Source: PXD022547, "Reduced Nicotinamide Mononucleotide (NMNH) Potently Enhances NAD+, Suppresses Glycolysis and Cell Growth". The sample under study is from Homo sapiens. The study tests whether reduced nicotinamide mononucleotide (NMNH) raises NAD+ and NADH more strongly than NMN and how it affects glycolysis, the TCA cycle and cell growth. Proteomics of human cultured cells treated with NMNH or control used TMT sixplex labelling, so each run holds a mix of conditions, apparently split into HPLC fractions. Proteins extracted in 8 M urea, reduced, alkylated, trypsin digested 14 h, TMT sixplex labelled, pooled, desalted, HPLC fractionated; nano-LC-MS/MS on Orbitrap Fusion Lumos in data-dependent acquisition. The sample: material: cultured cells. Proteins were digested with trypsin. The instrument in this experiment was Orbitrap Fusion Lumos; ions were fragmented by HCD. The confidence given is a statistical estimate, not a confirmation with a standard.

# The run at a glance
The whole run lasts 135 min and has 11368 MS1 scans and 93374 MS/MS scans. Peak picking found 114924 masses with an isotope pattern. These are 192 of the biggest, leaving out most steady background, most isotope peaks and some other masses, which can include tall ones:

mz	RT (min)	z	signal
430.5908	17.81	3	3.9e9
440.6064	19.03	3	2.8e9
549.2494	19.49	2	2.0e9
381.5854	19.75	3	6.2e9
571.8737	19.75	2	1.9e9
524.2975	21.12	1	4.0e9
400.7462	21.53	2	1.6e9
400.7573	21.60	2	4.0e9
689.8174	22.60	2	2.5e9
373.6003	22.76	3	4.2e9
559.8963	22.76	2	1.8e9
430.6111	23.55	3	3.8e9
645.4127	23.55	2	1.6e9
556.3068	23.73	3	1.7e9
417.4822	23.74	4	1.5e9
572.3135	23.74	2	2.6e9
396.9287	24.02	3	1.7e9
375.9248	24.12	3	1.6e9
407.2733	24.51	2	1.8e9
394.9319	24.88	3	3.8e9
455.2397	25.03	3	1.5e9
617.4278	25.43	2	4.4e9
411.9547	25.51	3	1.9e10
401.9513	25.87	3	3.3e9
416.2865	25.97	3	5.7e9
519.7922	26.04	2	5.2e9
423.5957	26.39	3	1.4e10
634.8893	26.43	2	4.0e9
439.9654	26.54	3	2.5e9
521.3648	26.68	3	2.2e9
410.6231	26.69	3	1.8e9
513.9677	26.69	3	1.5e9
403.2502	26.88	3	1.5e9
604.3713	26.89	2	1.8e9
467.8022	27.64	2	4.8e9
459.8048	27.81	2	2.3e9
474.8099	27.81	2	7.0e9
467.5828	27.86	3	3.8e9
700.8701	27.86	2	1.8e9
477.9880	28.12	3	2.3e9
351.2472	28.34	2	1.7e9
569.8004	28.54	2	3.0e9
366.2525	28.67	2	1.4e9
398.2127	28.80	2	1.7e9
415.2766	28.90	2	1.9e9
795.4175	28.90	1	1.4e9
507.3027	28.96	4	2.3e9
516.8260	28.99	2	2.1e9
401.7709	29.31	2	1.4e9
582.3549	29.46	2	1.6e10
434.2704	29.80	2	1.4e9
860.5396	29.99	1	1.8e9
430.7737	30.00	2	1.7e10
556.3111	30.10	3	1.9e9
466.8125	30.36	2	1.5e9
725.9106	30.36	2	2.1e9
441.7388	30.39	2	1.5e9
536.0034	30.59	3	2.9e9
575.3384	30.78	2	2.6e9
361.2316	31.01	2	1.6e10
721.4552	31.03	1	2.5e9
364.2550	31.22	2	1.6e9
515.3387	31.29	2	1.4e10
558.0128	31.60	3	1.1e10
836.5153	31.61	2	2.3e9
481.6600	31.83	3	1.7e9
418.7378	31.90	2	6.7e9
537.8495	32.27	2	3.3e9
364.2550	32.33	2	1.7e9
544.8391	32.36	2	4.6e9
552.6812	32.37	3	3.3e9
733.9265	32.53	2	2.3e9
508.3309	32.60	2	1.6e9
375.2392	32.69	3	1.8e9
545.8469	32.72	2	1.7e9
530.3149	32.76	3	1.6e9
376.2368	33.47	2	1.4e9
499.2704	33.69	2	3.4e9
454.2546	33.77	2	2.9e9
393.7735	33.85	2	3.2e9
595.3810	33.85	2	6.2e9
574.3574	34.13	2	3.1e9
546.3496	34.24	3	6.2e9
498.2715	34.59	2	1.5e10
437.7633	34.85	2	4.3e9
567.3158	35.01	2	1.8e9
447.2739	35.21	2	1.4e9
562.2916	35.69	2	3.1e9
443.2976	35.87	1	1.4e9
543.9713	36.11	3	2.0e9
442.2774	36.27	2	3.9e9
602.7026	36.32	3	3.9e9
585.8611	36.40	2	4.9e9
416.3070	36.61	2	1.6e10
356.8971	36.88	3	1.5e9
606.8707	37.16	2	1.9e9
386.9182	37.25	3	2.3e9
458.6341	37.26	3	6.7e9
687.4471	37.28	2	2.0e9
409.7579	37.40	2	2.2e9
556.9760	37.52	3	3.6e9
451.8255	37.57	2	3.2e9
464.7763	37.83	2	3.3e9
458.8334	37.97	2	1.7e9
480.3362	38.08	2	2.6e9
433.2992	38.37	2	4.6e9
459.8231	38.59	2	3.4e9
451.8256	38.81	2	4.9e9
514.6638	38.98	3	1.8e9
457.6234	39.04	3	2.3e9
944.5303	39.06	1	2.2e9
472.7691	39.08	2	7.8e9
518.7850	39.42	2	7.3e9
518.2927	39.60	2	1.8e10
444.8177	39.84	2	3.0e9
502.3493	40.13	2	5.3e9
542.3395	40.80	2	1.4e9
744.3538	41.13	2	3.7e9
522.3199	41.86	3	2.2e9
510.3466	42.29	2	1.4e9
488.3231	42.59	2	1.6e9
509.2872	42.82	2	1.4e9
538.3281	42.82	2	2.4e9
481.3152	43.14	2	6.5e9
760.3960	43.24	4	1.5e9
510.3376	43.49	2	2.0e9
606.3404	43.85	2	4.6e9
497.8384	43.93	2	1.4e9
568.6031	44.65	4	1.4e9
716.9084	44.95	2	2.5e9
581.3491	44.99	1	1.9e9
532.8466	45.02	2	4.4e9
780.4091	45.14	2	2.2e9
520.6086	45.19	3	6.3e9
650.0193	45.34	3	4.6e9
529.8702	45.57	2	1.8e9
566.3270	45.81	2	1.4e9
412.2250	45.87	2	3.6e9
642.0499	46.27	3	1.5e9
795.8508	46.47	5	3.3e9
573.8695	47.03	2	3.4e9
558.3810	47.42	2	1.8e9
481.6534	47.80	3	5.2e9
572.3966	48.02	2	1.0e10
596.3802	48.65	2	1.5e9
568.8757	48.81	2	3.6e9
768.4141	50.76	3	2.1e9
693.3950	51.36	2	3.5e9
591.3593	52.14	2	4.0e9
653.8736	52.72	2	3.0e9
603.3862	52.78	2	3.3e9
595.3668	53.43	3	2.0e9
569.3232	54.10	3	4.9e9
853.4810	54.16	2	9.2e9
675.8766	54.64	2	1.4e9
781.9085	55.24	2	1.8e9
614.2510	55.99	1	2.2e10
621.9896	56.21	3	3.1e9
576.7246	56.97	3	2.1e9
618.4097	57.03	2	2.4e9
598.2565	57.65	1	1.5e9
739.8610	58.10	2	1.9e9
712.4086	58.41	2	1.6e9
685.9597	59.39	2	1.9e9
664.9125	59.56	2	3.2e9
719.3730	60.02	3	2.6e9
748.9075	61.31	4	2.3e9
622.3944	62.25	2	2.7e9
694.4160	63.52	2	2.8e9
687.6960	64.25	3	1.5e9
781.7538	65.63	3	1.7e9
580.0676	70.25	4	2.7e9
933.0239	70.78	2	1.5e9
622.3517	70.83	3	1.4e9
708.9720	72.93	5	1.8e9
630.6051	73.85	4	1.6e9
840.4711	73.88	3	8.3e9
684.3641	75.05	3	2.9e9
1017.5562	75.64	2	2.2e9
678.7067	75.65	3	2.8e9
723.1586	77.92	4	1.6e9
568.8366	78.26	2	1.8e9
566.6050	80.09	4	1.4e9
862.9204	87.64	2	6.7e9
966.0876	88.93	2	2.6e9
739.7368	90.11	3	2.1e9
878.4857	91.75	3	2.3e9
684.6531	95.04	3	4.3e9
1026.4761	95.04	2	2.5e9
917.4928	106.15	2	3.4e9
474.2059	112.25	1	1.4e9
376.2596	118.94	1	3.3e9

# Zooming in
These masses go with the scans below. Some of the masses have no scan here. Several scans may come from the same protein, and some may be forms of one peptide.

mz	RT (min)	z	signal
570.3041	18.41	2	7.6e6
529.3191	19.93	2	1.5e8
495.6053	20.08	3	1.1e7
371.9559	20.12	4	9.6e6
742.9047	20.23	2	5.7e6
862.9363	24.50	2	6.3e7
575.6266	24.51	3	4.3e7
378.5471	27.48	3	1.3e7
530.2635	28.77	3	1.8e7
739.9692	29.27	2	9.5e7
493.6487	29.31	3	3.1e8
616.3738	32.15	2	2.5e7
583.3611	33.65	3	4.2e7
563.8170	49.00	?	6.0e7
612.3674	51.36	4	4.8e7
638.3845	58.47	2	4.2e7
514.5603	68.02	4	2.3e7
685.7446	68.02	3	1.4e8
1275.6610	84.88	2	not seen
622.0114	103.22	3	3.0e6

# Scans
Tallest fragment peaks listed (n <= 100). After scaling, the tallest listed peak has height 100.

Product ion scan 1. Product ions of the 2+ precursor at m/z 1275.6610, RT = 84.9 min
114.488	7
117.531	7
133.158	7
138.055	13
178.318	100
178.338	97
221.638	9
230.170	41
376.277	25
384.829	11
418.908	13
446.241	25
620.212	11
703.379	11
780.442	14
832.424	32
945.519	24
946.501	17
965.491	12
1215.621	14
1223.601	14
Assignments: y1 (376.277), y4 (780.442), y8 (1215.621), b2 (446.241), b5 (703.379), b6 (832.424), b7 (945.519), y14-NH3 2+ (965.491), intact tag (230.170)
ID: [TMT6plex]-TDGTVEIYNLSANYFQEK[TMT6plex]
Estimated confidence: high, 90%

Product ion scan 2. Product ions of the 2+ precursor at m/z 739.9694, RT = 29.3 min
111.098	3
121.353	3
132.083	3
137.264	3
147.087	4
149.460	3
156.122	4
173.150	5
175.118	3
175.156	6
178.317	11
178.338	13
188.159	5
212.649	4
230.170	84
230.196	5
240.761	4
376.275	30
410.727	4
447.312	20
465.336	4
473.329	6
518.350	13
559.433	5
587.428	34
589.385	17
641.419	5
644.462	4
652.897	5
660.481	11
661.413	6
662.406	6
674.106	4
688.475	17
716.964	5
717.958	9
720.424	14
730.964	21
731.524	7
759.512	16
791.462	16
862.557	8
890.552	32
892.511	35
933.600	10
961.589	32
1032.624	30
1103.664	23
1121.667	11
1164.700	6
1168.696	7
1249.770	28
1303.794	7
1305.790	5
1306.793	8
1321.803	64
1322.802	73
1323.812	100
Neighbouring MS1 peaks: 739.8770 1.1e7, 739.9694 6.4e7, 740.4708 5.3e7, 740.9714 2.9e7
Assignments: y1 (376.275), y2 (447.312), y3 (518.350), y4 (589.385), y5 (720.424), y6 (791.462), y7 (892.511), b1 (587.428), b2 (688.475), b3 (759.512), b4 (890.552), b5 (961.589), b6 (1032.624), b7 (1103.664), a1 (559.433), a2 (660.481), a3 (731.524), a4 (862.557), a5 (933.600), p-H2O 2+ (730.964), intact tag (230.170)
ID: [TMT6plex]-K[TMT6plex]TAMAAAK[TMT6plex]
Estimated confidence: very high, 99%

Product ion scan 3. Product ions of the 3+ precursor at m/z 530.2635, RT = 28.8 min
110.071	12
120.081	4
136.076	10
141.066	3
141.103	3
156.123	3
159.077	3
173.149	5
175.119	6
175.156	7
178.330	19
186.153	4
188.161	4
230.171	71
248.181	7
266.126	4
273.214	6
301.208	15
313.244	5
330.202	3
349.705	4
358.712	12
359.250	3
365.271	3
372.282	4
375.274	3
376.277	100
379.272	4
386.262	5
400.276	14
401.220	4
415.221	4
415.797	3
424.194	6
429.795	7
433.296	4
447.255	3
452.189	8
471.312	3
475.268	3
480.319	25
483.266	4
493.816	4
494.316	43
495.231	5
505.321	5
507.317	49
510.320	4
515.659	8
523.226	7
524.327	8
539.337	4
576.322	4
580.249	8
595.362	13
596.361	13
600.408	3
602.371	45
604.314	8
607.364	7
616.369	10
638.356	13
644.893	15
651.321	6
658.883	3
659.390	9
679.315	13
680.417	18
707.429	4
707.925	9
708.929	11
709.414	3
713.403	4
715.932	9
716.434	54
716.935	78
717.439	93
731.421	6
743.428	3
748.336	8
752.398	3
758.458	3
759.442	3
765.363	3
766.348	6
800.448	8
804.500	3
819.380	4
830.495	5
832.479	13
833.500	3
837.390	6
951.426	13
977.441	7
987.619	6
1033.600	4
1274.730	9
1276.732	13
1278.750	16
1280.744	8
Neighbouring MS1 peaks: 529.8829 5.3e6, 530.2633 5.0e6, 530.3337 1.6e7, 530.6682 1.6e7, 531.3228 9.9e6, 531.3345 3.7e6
Assignments: y1 (376.277), y2 (507.317), y3 (638.356), y4 (752.398), b5 (452.189), b6 (523.226), b7 (580.249), b8 (679.315), b9 (766.348), b10 (837.390), b11 (951.426), y1-NH3 (359.250), b9-H2O (748.336), b10-H2O (819.380), a2 (159.077), a5 (424.194), a6 (495.231), a8 (651.321), internal AGH (266.126), imm. H (110.071), intact tag (230.171)
ID: ADAGHAGVSANMMK[TMT6plex]
Estimated confidence: very high, 99%

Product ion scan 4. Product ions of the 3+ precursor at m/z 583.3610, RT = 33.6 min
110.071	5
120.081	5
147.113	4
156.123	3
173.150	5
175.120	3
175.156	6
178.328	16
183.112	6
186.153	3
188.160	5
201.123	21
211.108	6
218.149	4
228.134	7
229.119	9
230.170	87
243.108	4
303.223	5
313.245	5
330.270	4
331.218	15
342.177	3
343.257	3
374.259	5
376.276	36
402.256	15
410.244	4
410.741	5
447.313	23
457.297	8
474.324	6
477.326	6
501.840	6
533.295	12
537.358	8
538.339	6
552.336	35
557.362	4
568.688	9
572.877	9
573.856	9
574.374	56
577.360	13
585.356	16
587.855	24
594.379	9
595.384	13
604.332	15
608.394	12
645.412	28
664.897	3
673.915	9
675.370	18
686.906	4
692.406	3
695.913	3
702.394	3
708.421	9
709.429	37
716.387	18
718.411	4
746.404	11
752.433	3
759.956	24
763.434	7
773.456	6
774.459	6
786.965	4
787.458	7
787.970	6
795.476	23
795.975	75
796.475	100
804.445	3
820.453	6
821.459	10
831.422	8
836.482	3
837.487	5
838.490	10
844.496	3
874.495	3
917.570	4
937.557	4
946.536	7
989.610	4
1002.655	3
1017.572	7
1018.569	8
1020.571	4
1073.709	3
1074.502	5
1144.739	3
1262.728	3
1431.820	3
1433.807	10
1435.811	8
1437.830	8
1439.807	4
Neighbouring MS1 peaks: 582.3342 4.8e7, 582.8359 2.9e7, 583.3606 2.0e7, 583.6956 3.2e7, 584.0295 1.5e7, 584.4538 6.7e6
Assignments: y1 (376.276), y2 (477.326), y3 (574.374), y4 (645.412), y5 2+ (501.840), y6 (1073.709), y6 2+ (537.358), y7 (1144.739), y7 2+ (572.877), y8 2+ (608.394), y9 2+ (673.915), y10 2+ (709.429), b1 (331.218), b2 (402.256), b3 (533.295), b4 (604.332), b5 (675.370), b6 (746.404), b7 2+ (552.336), b8 2+ (587.855), b10 2+ (686.906), a1 (303.223), a2 (374.259), a6 (718.411), p-H2O 3+ (577.360), intact tag (230.170)
ID: [TMT6plex]-TAMAAAK[TMT6plex]APTK[TMT6plex]
Estimated confidence: very high, 99%

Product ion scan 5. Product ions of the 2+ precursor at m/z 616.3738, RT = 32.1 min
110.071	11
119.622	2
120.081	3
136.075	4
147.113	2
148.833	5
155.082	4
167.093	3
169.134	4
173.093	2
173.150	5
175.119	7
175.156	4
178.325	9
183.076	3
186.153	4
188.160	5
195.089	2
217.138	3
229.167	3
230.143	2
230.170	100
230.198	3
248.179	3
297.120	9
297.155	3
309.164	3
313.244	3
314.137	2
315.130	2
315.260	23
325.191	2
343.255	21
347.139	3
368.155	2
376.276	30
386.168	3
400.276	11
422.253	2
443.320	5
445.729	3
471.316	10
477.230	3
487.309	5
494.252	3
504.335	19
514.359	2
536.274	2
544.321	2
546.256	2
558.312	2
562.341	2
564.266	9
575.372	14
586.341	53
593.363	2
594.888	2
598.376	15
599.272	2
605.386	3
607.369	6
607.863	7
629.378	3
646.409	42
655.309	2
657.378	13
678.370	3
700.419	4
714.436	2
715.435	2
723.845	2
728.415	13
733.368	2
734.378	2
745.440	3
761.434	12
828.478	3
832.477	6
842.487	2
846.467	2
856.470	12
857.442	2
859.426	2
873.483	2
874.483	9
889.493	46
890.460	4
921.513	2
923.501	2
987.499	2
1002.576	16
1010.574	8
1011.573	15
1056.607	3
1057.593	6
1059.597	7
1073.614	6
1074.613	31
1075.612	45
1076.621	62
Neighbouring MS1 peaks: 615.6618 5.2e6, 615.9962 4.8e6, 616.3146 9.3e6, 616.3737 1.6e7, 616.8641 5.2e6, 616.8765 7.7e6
Assignments: y1 (376.276), y2 (504.335), y3 (575.372), y4 (646.409), y5 (761.434), y6 (832.477), y7 (889.493), b1 (343.255), b2 (400.276), b3 (471.316), b4 (586.341), b5 (657.378), b6 (728.415), b7 (856.470), y2-NH3 (487.309), y4-NH3 (629.378), a1 (315.260), a3 (443.320), a6 (700.419), a7 (828.478), p-H2O 2+ (607.369), p-NH3 2+ (607.863), internal GADA (315.130), internal DAAQ (386.168), intact tag (230.170)
ID: [TMT6plex]-IGADAAQK[TMT6plex]
Estimated confidence: very high, 99%

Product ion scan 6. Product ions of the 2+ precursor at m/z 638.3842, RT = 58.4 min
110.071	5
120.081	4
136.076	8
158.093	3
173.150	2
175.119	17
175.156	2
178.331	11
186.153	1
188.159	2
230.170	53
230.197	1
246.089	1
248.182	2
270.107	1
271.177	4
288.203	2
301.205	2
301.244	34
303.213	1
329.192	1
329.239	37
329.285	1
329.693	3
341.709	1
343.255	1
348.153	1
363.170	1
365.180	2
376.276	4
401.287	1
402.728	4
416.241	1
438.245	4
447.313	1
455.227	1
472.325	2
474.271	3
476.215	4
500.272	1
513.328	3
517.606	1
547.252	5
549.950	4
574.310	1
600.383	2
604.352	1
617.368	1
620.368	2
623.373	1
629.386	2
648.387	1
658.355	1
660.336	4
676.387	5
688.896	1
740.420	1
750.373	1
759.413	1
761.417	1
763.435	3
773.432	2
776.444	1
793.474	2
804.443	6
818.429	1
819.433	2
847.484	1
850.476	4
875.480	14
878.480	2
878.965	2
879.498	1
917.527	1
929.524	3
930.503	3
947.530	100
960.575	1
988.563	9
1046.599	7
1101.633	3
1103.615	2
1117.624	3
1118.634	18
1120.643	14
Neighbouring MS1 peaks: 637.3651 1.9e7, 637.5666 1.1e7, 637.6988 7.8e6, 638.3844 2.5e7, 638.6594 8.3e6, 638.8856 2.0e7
Assignments: y1 (175.119), y2 (288.203), y3 (401.287), y4 (472.325), y5 (600.383), y7 (850.476), y8 (947.530), y8 2+ (474.271), b1 (329.239), b3 (513.328), b4 (676.387), b5 (804.443), b6 (875.480), b7 (988.563), y1-NH3 (158.093), y2-NH3 (271.177), y8-H2O (929.524), y8-NH3 (930.503), a1 (301.244), a4 (648.387), a6 (847.484), a7 (960.575), p-H2O 2+ (629.386), internal PSY (348.153), internal PSYQ (476.215), internal PSYQA (547.252), internal PSYQAL (660.336), imm. Y (136.076), intact tag (230.170)
ID: [TMT6plex]-VPSYQALLR
Estimated confidence: very high, 99%

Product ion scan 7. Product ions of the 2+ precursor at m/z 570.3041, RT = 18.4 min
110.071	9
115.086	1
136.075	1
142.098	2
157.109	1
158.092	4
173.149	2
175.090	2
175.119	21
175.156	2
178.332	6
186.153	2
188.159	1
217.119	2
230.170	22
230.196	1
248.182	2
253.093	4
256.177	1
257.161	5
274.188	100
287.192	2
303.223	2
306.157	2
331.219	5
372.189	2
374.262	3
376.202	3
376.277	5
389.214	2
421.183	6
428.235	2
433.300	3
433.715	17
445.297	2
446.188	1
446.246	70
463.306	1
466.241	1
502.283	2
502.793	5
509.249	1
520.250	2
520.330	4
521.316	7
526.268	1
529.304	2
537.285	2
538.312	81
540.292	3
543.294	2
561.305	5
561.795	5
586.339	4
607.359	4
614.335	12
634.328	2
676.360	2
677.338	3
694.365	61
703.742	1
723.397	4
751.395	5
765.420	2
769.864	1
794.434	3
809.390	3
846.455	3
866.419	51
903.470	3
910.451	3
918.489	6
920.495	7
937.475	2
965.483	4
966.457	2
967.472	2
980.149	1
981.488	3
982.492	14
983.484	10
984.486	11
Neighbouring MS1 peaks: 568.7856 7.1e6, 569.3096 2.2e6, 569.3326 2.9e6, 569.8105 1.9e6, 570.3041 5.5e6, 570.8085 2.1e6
Assignments: y1 (175.119), y2 (274.188), y3 (389.214), y4 (526.268), y6 (694.365), y7 (809.390), b1 (331.219), b2 (446.246), b3 (543.294), b4 (614.335), b5 (751.395), b5 2+ (376.202), b6 (866.419), b6 2+ (433.715), b7 (965.483), y1-H2O (157.109), y1-NH3 (158.092), y2-H2O (256.177), y2-NH3 (257.161), y3-NH3 (372.189), y4-NH3 (509.249), y6-H2O (676.360), y6-NH3 (677.338), b2-H2O (428.235), a1 (303.223), a4 (586.339), a5 (723.397), p-H2O 2+ (561.305), p-NH3 2+ (561.795), internal HD (253.093), internal PAH (306.157), internal DPAH (421.183), internal PAHDV (520.250), imm. H (110.071), intact tag (230.170)
ID: [TMT6plex]-TDPAHDVR
Estimated confidence: very high, 99%

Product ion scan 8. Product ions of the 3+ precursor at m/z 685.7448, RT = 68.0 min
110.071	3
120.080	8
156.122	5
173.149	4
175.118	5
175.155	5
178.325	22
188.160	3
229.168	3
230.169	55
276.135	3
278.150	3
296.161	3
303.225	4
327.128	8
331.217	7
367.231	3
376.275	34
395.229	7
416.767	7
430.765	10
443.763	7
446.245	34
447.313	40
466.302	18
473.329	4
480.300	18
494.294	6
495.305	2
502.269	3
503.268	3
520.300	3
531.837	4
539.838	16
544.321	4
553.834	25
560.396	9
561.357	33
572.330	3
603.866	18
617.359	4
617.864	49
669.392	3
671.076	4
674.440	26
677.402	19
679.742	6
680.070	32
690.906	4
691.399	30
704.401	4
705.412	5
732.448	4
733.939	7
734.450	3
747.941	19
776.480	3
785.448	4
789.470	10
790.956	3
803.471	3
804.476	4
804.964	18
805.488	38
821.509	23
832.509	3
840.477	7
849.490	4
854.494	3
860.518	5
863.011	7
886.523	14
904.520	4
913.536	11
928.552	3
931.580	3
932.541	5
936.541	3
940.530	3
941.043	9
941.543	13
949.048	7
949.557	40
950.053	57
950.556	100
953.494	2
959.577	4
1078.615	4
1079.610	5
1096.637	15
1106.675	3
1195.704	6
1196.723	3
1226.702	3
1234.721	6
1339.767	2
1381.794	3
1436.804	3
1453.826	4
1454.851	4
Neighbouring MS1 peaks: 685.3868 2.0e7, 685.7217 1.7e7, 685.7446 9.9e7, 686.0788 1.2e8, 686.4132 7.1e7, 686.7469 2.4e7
Assignments: y1 (376.275), y2 (447.313), y3 (561.357), y4 (674.440), y5 (821.509), y6 (949.557), y7 (1096.637), y8 (1195.704), y10 2+ (805.488), y11 2+ (863.011), b1 (331.217), b2 (446.245), b3 (503.268), b4 (860.518), b4 2+ (430.765), b5 2+ (480.300), b6 2+ (553.834), b7 (1234.721), b7 2+ (617.864), b8 (1381.794), b8 2+ (691.399), b9 2+ (747.941), b10 2+ (804.964), b11 2+ (840.477), y5-NH3 (804.476), y6-NH3 (932.541), y7-NH3 (1079.610), y11-NH3 2+ (854.494), a1 (303.225), p-H2O 3+ (679.742), p-NH3 3+ (680.070), internal FQ (276.135), imm. F (120.080), intact tag (230.169)
ID: [TMT6plex]-TDGK[TMT6plex]VFQFLNAK[TMT6plex]
Estimated confidence: very high, 99%

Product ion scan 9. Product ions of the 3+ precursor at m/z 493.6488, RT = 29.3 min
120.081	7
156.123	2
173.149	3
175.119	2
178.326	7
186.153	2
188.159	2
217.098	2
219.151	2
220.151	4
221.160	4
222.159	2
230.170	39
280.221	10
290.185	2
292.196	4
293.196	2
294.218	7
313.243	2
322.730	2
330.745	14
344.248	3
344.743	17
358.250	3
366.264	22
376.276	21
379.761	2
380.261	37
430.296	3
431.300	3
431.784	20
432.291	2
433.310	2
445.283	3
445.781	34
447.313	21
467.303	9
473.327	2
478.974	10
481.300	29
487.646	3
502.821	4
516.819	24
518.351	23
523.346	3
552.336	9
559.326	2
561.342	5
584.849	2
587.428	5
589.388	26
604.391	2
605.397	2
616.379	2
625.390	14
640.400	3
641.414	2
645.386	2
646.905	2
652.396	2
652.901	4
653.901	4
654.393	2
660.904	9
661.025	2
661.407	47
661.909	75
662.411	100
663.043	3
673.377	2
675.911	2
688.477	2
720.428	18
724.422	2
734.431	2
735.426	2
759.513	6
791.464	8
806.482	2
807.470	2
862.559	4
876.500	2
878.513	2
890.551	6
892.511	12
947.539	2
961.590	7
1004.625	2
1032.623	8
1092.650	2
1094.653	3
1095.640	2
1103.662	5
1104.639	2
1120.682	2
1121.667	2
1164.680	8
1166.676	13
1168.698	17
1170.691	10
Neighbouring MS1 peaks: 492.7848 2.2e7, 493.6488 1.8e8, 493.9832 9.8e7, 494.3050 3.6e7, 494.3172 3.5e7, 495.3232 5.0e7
The same neutral mass as scan 2, at another charge and at about the same time. The peaks in common include scan 2's b7, y1, y2, y3, y4, y5, y6 and y7.
Assignments: y1 (376.276), y2 (447.313), y3 (518.351), y4 (589.388), y5 (720.428), y6 (791.464), y7 (892.511), b1 (587.428), b1 2+ (294.218), b2 (688.477), b2 2+ (344.743), b3 (759.513), b3 2+ (380.261), b4 (890.551), b4 2+ (445.781), b5 (961.590), b5 2+ (481.300), b6 (1032.623), b6 2+ (516.819), b7 (1103.662), b7 2+ (552.336), a4 (862.559), p-H2O 3+ (487.646), intact tag (230.170)
ID: [TMT6plex]-K[TMT6plex]TAMAAAK[TMT6plex]
Estimated confidence: very high, 99%

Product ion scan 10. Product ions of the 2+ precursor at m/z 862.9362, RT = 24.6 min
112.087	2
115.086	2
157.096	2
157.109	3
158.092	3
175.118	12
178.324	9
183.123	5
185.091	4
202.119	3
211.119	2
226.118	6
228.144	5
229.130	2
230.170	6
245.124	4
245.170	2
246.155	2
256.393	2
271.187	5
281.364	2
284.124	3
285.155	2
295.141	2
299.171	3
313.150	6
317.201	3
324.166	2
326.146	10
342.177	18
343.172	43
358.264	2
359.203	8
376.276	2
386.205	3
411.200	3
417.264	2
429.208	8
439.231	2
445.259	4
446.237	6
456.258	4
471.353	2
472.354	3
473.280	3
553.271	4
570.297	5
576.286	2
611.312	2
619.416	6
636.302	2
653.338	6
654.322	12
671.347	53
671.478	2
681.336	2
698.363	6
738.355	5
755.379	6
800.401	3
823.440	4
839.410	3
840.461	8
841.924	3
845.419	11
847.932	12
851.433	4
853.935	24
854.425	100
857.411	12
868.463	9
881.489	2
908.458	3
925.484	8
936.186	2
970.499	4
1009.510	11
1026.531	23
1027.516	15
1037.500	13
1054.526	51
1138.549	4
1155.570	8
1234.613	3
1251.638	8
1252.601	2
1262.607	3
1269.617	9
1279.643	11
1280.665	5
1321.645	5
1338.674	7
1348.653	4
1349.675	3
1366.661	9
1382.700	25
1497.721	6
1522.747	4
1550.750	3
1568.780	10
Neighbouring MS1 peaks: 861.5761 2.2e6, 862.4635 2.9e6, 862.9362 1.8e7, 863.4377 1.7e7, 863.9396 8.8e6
Assignments: y1 (175.118), y3 (359.203), y4 (446.237), y6 (671.347), y7 (800.401), y8 (857.411), y8 2+ (429.208), y9 (970.499), y10 (1027.516), y11 (1155.570), y12 (1269.617), y13 (1382.700), y14 (1497.721), y15 (1568.780), b2 (228.144), b3 (343.172), b4 (456.258), b5 (570.297), b6 (698.363), b7 (755.379), b8 (868.463), b9 (925.484), b10 (1054.526), b11 2+ (576.286), b12 (1279.643), b13 (1366.661), b15 (1550.750), y1-H2O (157.109), y1-NH3 (158.092), y2-NH3 (245.124), y3-NH3 (342.177), y6-H2O (653.338), y6-NH3 (654.322), y8-H2O (839.410), y10-H2O (1009.510), y11-NH3 (1138.549), y12-NH3 (1252.601), b2-NH3 (211.119), b3-NH3 (326.146), b4-NH3 (439.231), b5-NH3 (553.271), b6-NH3 (681.336), b7-NH3 (738.355), b8-NH3 (851.433), b9-NH3 (908.458), b10-NH3 (1037.500), b12-NH3 (1262.607), b13-H2O (1348.653), a10 (1026.531), a12 (1251.638), a13 (1338.674), p-H2O 2+ (853.935), p-NH3 2+ (854.425), internal SP-CO (157.096), internal SP (185.091), internal PQ (226.118), internal GEP (284.124), internal PQS-H2O (295.141), internal QGI (299.171), internal PQS (313.150), imm. R-NH3 (112.087)
ID: RADLNQGIGEPQSPSR
Estimated confidence: very high, 99%

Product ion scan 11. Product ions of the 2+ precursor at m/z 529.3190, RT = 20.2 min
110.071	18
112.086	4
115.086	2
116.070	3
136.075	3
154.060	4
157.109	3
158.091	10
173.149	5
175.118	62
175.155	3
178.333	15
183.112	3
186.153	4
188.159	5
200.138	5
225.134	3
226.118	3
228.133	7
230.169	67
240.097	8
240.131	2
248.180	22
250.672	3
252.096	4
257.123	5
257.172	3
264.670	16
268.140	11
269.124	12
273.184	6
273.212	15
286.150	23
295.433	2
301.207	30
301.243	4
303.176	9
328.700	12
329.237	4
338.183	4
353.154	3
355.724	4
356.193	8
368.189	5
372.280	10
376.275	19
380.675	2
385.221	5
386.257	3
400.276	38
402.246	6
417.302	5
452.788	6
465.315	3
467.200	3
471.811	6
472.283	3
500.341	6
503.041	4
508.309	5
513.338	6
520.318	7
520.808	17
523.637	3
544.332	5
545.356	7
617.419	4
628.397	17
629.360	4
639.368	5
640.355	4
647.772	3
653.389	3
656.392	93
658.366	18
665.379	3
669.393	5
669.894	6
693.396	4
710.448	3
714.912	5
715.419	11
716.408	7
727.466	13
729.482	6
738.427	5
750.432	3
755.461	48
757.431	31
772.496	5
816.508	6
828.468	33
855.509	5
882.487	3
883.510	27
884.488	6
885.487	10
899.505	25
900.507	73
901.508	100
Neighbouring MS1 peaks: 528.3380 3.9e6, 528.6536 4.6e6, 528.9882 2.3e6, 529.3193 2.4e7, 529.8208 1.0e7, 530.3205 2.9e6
Assignments: y1 (175.118), y2 (303.176), y3 (402.246), y5 (658.366), y6 (757.431), b1 (301.207), b2 (400.276), b4 (656.392), b5 (755.461), y1-H2O (157.109), y1-NH3 (158.091), y2-NH3 (286.150), y3-NH3 (385.221), b4-NH3 (639.368), b5-NH3 (738.427), a1 (273.212), a2 (372.280), a3 (500.341), a4 (628.397), a5 (727.466), p-H2O 2+ (520.318), p-NH3 2+ (520.808), internal VQQ (356.193), imm. R-NH3 (112.086), intact tag (230.169)
ID: [TMT6plex]-AVQQVQR
Estimated confidence: high, 95%

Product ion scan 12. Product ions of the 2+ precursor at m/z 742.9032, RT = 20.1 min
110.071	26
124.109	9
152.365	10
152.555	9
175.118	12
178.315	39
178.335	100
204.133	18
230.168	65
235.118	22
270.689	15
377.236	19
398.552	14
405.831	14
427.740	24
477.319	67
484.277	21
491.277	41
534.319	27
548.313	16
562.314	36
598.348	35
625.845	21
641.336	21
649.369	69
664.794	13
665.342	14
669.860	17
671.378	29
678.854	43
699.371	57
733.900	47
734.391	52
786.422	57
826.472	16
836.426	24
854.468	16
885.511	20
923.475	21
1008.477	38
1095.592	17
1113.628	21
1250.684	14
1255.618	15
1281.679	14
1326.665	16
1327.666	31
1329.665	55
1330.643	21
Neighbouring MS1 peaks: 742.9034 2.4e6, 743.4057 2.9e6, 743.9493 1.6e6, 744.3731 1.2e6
Assignments: y2 (477.319), y4 (649.369), y5 (786.422), y6 (923.475), b1 (377.236), b2 (491.277), b3 (562.314), b4 (699.371), b5 (836.426), b7 (1008.477), a3 (534.319), a4 (671.378), p-H2O 2+ (733.900), p-NH3 2+ (734.391), imm. H (110.071), intact tag (230.168)
ID: [TMT6plex]-FNAHHGDTK[TMT6plex]
Estimated confidence: very high, 99%

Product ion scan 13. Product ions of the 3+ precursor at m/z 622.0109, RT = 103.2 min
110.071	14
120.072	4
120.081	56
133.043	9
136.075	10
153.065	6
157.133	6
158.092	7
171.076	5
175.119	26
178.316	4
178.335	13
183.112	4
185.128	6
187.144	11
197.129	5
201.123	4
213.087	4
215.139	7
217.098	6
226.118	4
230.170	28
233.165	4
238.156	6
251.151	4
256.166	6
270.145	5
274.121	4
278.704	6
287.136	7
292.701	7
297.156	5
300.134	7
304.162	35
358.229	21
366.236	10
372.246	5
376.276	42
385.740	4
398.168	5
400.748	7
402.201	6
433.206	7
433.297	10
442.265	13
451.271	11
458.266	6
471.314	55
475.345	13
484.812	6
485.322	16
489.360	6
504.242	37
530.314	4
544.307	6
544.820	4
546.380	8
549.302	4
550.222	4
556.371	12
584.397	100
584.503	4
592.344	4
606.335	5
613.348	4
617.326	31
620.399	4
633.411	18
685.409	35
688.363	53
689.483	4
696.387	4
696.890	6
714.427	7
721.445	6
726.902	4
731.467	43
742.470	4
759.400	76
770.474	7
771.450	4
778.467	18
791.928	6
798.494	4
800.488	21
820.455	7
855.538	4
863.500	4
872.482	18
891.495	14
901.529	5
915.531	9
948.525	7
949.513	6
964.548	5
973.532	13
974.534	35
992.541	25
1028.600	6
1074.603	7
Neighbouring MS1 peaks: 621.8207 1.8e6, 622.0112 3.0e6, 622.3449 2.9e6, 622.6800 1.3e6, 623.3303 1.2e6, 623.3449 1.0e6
Assignments: y1 (175.119), y2 (304.162), y3 (433.206), y4 (504.242), y5 (617.326), y6 (688.363), y7 (759.400), y8 (872.482), y9 (973.532), b1 (358.229), b2 (471.314), b3 (584.397), b4 (731.467), b5 (891.495), b6 (992.541), y1-NH3 (158.092), y2-NH3 (287.136), b6-H2O (974.534), a5 (863.500), a6 (964.548), internal LA-CO (157.133), internal LA (185.128), internal TL-CO (187.144), internal TL-H2O (197.129), internal TL (215.139), internal LAA (256.166), imm. F (120.081), imm. C(cam) (133.043), intact tag (230.170)
ID: [TMT6plex]-QLIFC[Carbamidomethyl]TLAALAEER
Estimated confidence: very high, 99%

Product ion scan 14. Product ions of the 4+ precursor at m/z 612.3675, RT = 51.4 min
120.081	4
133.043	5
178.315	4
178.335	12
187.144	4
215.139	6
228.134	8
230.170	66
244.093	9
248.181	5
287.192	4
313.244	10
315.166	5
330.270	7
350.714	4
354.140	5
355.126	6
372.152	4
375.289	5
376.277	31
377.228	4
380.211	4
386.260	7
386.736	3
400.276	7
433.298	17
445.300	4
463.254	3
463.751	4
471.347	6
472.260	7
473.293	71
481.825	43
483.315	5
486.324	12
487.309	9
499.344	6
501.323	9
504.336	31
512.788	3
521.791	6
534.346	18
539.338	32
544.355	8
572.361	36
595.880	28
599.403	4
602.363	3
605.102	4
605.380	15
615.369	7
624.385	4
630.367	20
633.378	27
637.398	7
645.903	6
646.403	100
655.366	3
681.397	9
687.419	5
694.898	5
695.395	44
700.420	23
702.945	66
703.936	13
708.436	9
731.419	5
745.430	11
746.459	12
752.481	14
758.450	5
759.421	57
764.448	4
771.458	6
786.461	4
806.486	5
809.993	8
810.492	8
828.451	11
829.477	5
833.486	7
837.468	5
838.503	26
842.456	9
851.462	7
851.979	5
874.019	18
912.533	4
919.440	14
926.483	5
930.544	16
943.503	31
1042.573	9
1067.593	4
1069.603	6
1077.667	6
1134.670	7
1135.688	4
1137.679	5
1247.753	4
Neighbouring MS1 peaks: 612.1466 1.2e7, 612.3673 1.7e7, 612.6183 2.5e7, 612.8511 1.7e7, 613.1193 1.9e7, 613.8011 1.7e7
Assignments: y1 (376.277), b2 (400.276), b3 (487.309), b5 (687.419), b9 2+ (637.398), y2-H2O (445.300), intact tag (230.170)
ID: [TMT6plex]-LGSTVATGK[TMT6plex]NGDTLPLSK[TMT6plex]
Estimated confidence: very low, 30%

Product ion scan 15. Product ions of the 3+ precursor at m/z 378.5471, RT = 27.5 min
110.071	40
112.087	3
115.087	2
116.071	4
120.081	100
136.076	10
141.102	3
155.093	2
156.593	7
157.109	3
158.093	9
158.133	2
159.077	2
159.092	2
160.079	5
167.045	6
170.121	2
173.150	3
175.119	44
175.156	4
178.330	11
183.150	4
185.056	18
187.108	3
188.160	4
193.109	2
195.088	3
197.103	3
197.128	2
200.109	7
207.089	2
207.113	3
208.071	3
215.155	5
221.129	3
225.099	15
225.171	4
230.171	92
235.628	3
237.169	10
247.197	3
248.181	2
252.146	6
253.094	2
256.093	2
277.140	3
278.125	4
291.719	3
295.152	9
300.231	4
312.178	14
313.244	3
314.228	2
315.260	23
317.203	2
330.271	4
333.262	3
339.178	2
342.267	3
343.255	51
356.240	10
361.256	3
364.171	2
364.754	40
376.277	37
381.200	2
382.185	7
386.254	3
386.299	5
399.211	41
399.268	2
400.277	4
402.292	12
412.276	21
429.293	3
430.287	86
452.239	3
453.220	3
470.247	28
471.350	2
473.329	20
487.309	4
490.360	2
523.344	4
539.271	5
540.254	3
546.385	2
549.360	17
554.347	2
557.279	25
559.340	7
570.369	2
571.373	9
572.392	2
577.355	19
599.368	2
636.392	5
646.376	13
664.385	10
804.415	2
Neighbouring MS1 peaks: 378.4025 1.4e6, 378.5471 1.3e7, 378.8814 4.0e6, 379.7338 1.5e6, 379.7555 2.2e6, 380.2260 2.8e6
Assignments: y1 (175.119), y2 (312.178), y2 2+ (156.593), y3 (399.211), y3 2+ (200.109), y4 (470.247), y4 2+ (235.628), y5 (557.279), b1 (343.255), b2 (430.287), b3 (577.355), b4 (664.385), y1-H2O (157.109), y1-NH3 (158.093), y2-NH3 (295.152), y3-H2O (381.200), y3-NH3 (382.185), y4-H2O (452.239), y4-NH3 (453.220), y5-H2O (539.271), y5-NH3 (540.254), b2-H2O (412.276), b3-H2O (559.340), b4-H2O (646.376), a1 (315.260), a2 (402.292), a3 (549.360), a4 (636.392), internal SA (159.077), internal SH-CO (197.103), internal SH-H2O (207.089), internal SH (225.099), imm. H (110.071), imm. R-NH3 (112.087), imm. F (120.081), intact tag (230.171)
ID: [TMT6plex]-ISFSASHR
Estimated confidence: very high, 99%

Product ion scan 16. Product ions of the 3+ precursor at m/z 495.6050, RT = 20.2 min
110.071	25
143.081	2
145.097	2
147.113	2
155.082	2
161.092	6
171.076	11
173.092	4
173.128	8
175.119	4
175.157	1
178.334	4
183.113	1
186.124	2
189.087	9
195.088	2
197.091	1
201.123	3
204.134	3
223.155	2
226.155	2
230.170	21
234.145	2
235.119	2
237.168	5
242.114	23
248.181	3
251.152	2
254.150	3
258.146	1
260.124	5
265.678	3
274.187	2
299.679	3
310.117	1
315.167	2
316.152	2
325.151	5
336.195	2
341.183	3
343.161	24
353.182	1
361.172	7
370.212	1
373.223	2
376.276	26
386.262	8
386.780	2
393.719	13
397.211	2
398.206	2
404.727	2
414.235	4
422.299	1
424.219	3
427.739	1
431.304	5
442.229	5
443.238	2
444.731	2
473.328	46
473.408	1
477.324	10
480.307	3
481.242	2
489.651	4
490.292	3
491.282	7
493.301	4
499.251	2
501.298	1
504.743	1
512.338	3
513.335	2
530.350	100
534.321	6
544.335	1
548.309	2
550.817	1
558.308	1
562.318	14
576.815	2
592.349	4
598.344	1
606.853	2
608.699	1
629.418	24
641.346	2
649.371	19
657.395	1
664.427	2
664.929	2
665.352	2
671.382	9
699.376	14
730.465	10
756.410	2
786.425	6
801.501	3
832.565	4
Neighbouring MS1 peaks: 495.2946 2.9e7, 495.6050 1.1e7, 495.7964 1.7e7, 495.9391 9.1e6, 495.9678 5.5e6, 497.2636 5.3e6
The same neutral mass as scan 12, at another charge and at about the same time. Shared peaks include that scan's b2, b3, b4, y2, y4 and y5.
Assignments: y1 (376.276), y2 (477.324), y3 (592.349), y4 (649.371), y5 (786.425), y5 2+ (393.719), b2 (491.282), b3 (562.318), b4 (699.376), b7 2+ (504.743), b4-H2O 2+ (341.183), a3 (534.321), a4 (671.382), internal HGD (310.117), imm. H (110.071), intact tag (230.170)
ID: [TMT6plex]-FNAHHGDTK[TMT6plex]
Estimated confidence: very high, 99%

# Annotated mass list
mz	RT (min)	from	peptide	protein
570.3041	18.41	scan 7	[TMT6plex]-TDPAHDVR	COL6A1
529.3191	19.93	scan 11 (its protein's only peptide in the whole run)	[TMT6plex]-AVQQVQR	POMP (rests on one peptide)
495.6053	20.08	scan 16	[TMT6plex]-FNAHHGDTK[TMT6plex]	MVD
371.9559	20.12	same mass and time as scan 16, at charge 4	[TMT6plex]-FNAHHGDTK[TMT6plex]	MVD
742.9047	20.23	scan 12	[TMT6plex]-FNAHHGDTK[TMT6plex]	MVD
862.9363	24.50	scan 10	RADLNQGIGEPQSPSR	EFHD2
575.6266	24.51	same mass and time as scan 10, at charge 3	RADLNQGIGEPQSPSR	EFHD2
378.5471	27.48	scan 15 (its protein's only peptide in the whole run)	[TMT6plex]-ISFSASHR	PTS (rests on one peptide)
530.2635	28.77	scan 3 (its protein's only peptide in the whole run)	ADAGHAGVSANMMK[TMT6plex]	SPIN1 (rests on one peptide)
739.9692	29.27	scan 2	[TMT6plex]-K[TMT6plex]TAMAAAK[TMT6plex]	RPL24
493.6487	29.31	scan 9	[TMT6plex]-K[TMT6plex]TAMAAAK[TMT6plex]	RPL24
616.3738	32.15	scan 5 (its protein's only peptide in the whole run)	[TMT6plex]-IGADAAQK[TMT6plex]	MED8 (rests on one peptide)
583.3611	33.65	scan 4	[TMT6plex]-TAMAAAK[TMT6plex]APTK[TMT6plex]	RPL24
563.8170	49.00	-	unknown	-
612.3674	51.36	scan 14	[TMT6plex]-LGSTVATGK[TMT6plex]NGDTLPLSK[TMT6plex] (only a guess)	UTP4, if the peptide is right
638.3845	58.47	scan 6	[TMT6plex]-VPSYQALLR	COL6A1
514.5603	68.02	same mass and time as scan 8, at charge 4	[TMT6plex]-TDGK[TMT6plex]VFQFLNAK[TMT6plex]	RPL24
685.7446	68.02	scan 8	[TMT6plex]-TDGK[TMT6plex]VFQFLNAK[TMT6plex]	RPL24
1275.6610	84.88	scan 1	[TMT6plex]-TDGTVEIYNLSANYFQEK[TMT6plex]	UTP4
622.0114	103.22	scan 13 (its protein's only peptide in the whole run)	[TMT6plex]-QLIFC[Carbamidomethyl]TLAALAEER	TRMT1L (rests on one peptide)

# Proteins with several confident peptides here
- Scans 2, 4, 8 and 9: 3 peptides of Large ribosomal subunit protein eL24 (RPL24, P83731). These scans cover residues 24-35 and 124-135 of its 157 residues.
- Scans 6 and 7: 2 peptides of Collagen alpha-1(VI) chain (COL6A1, P12109). These scans cover residues 865-872 and 1006-1014 of its 1028 residues.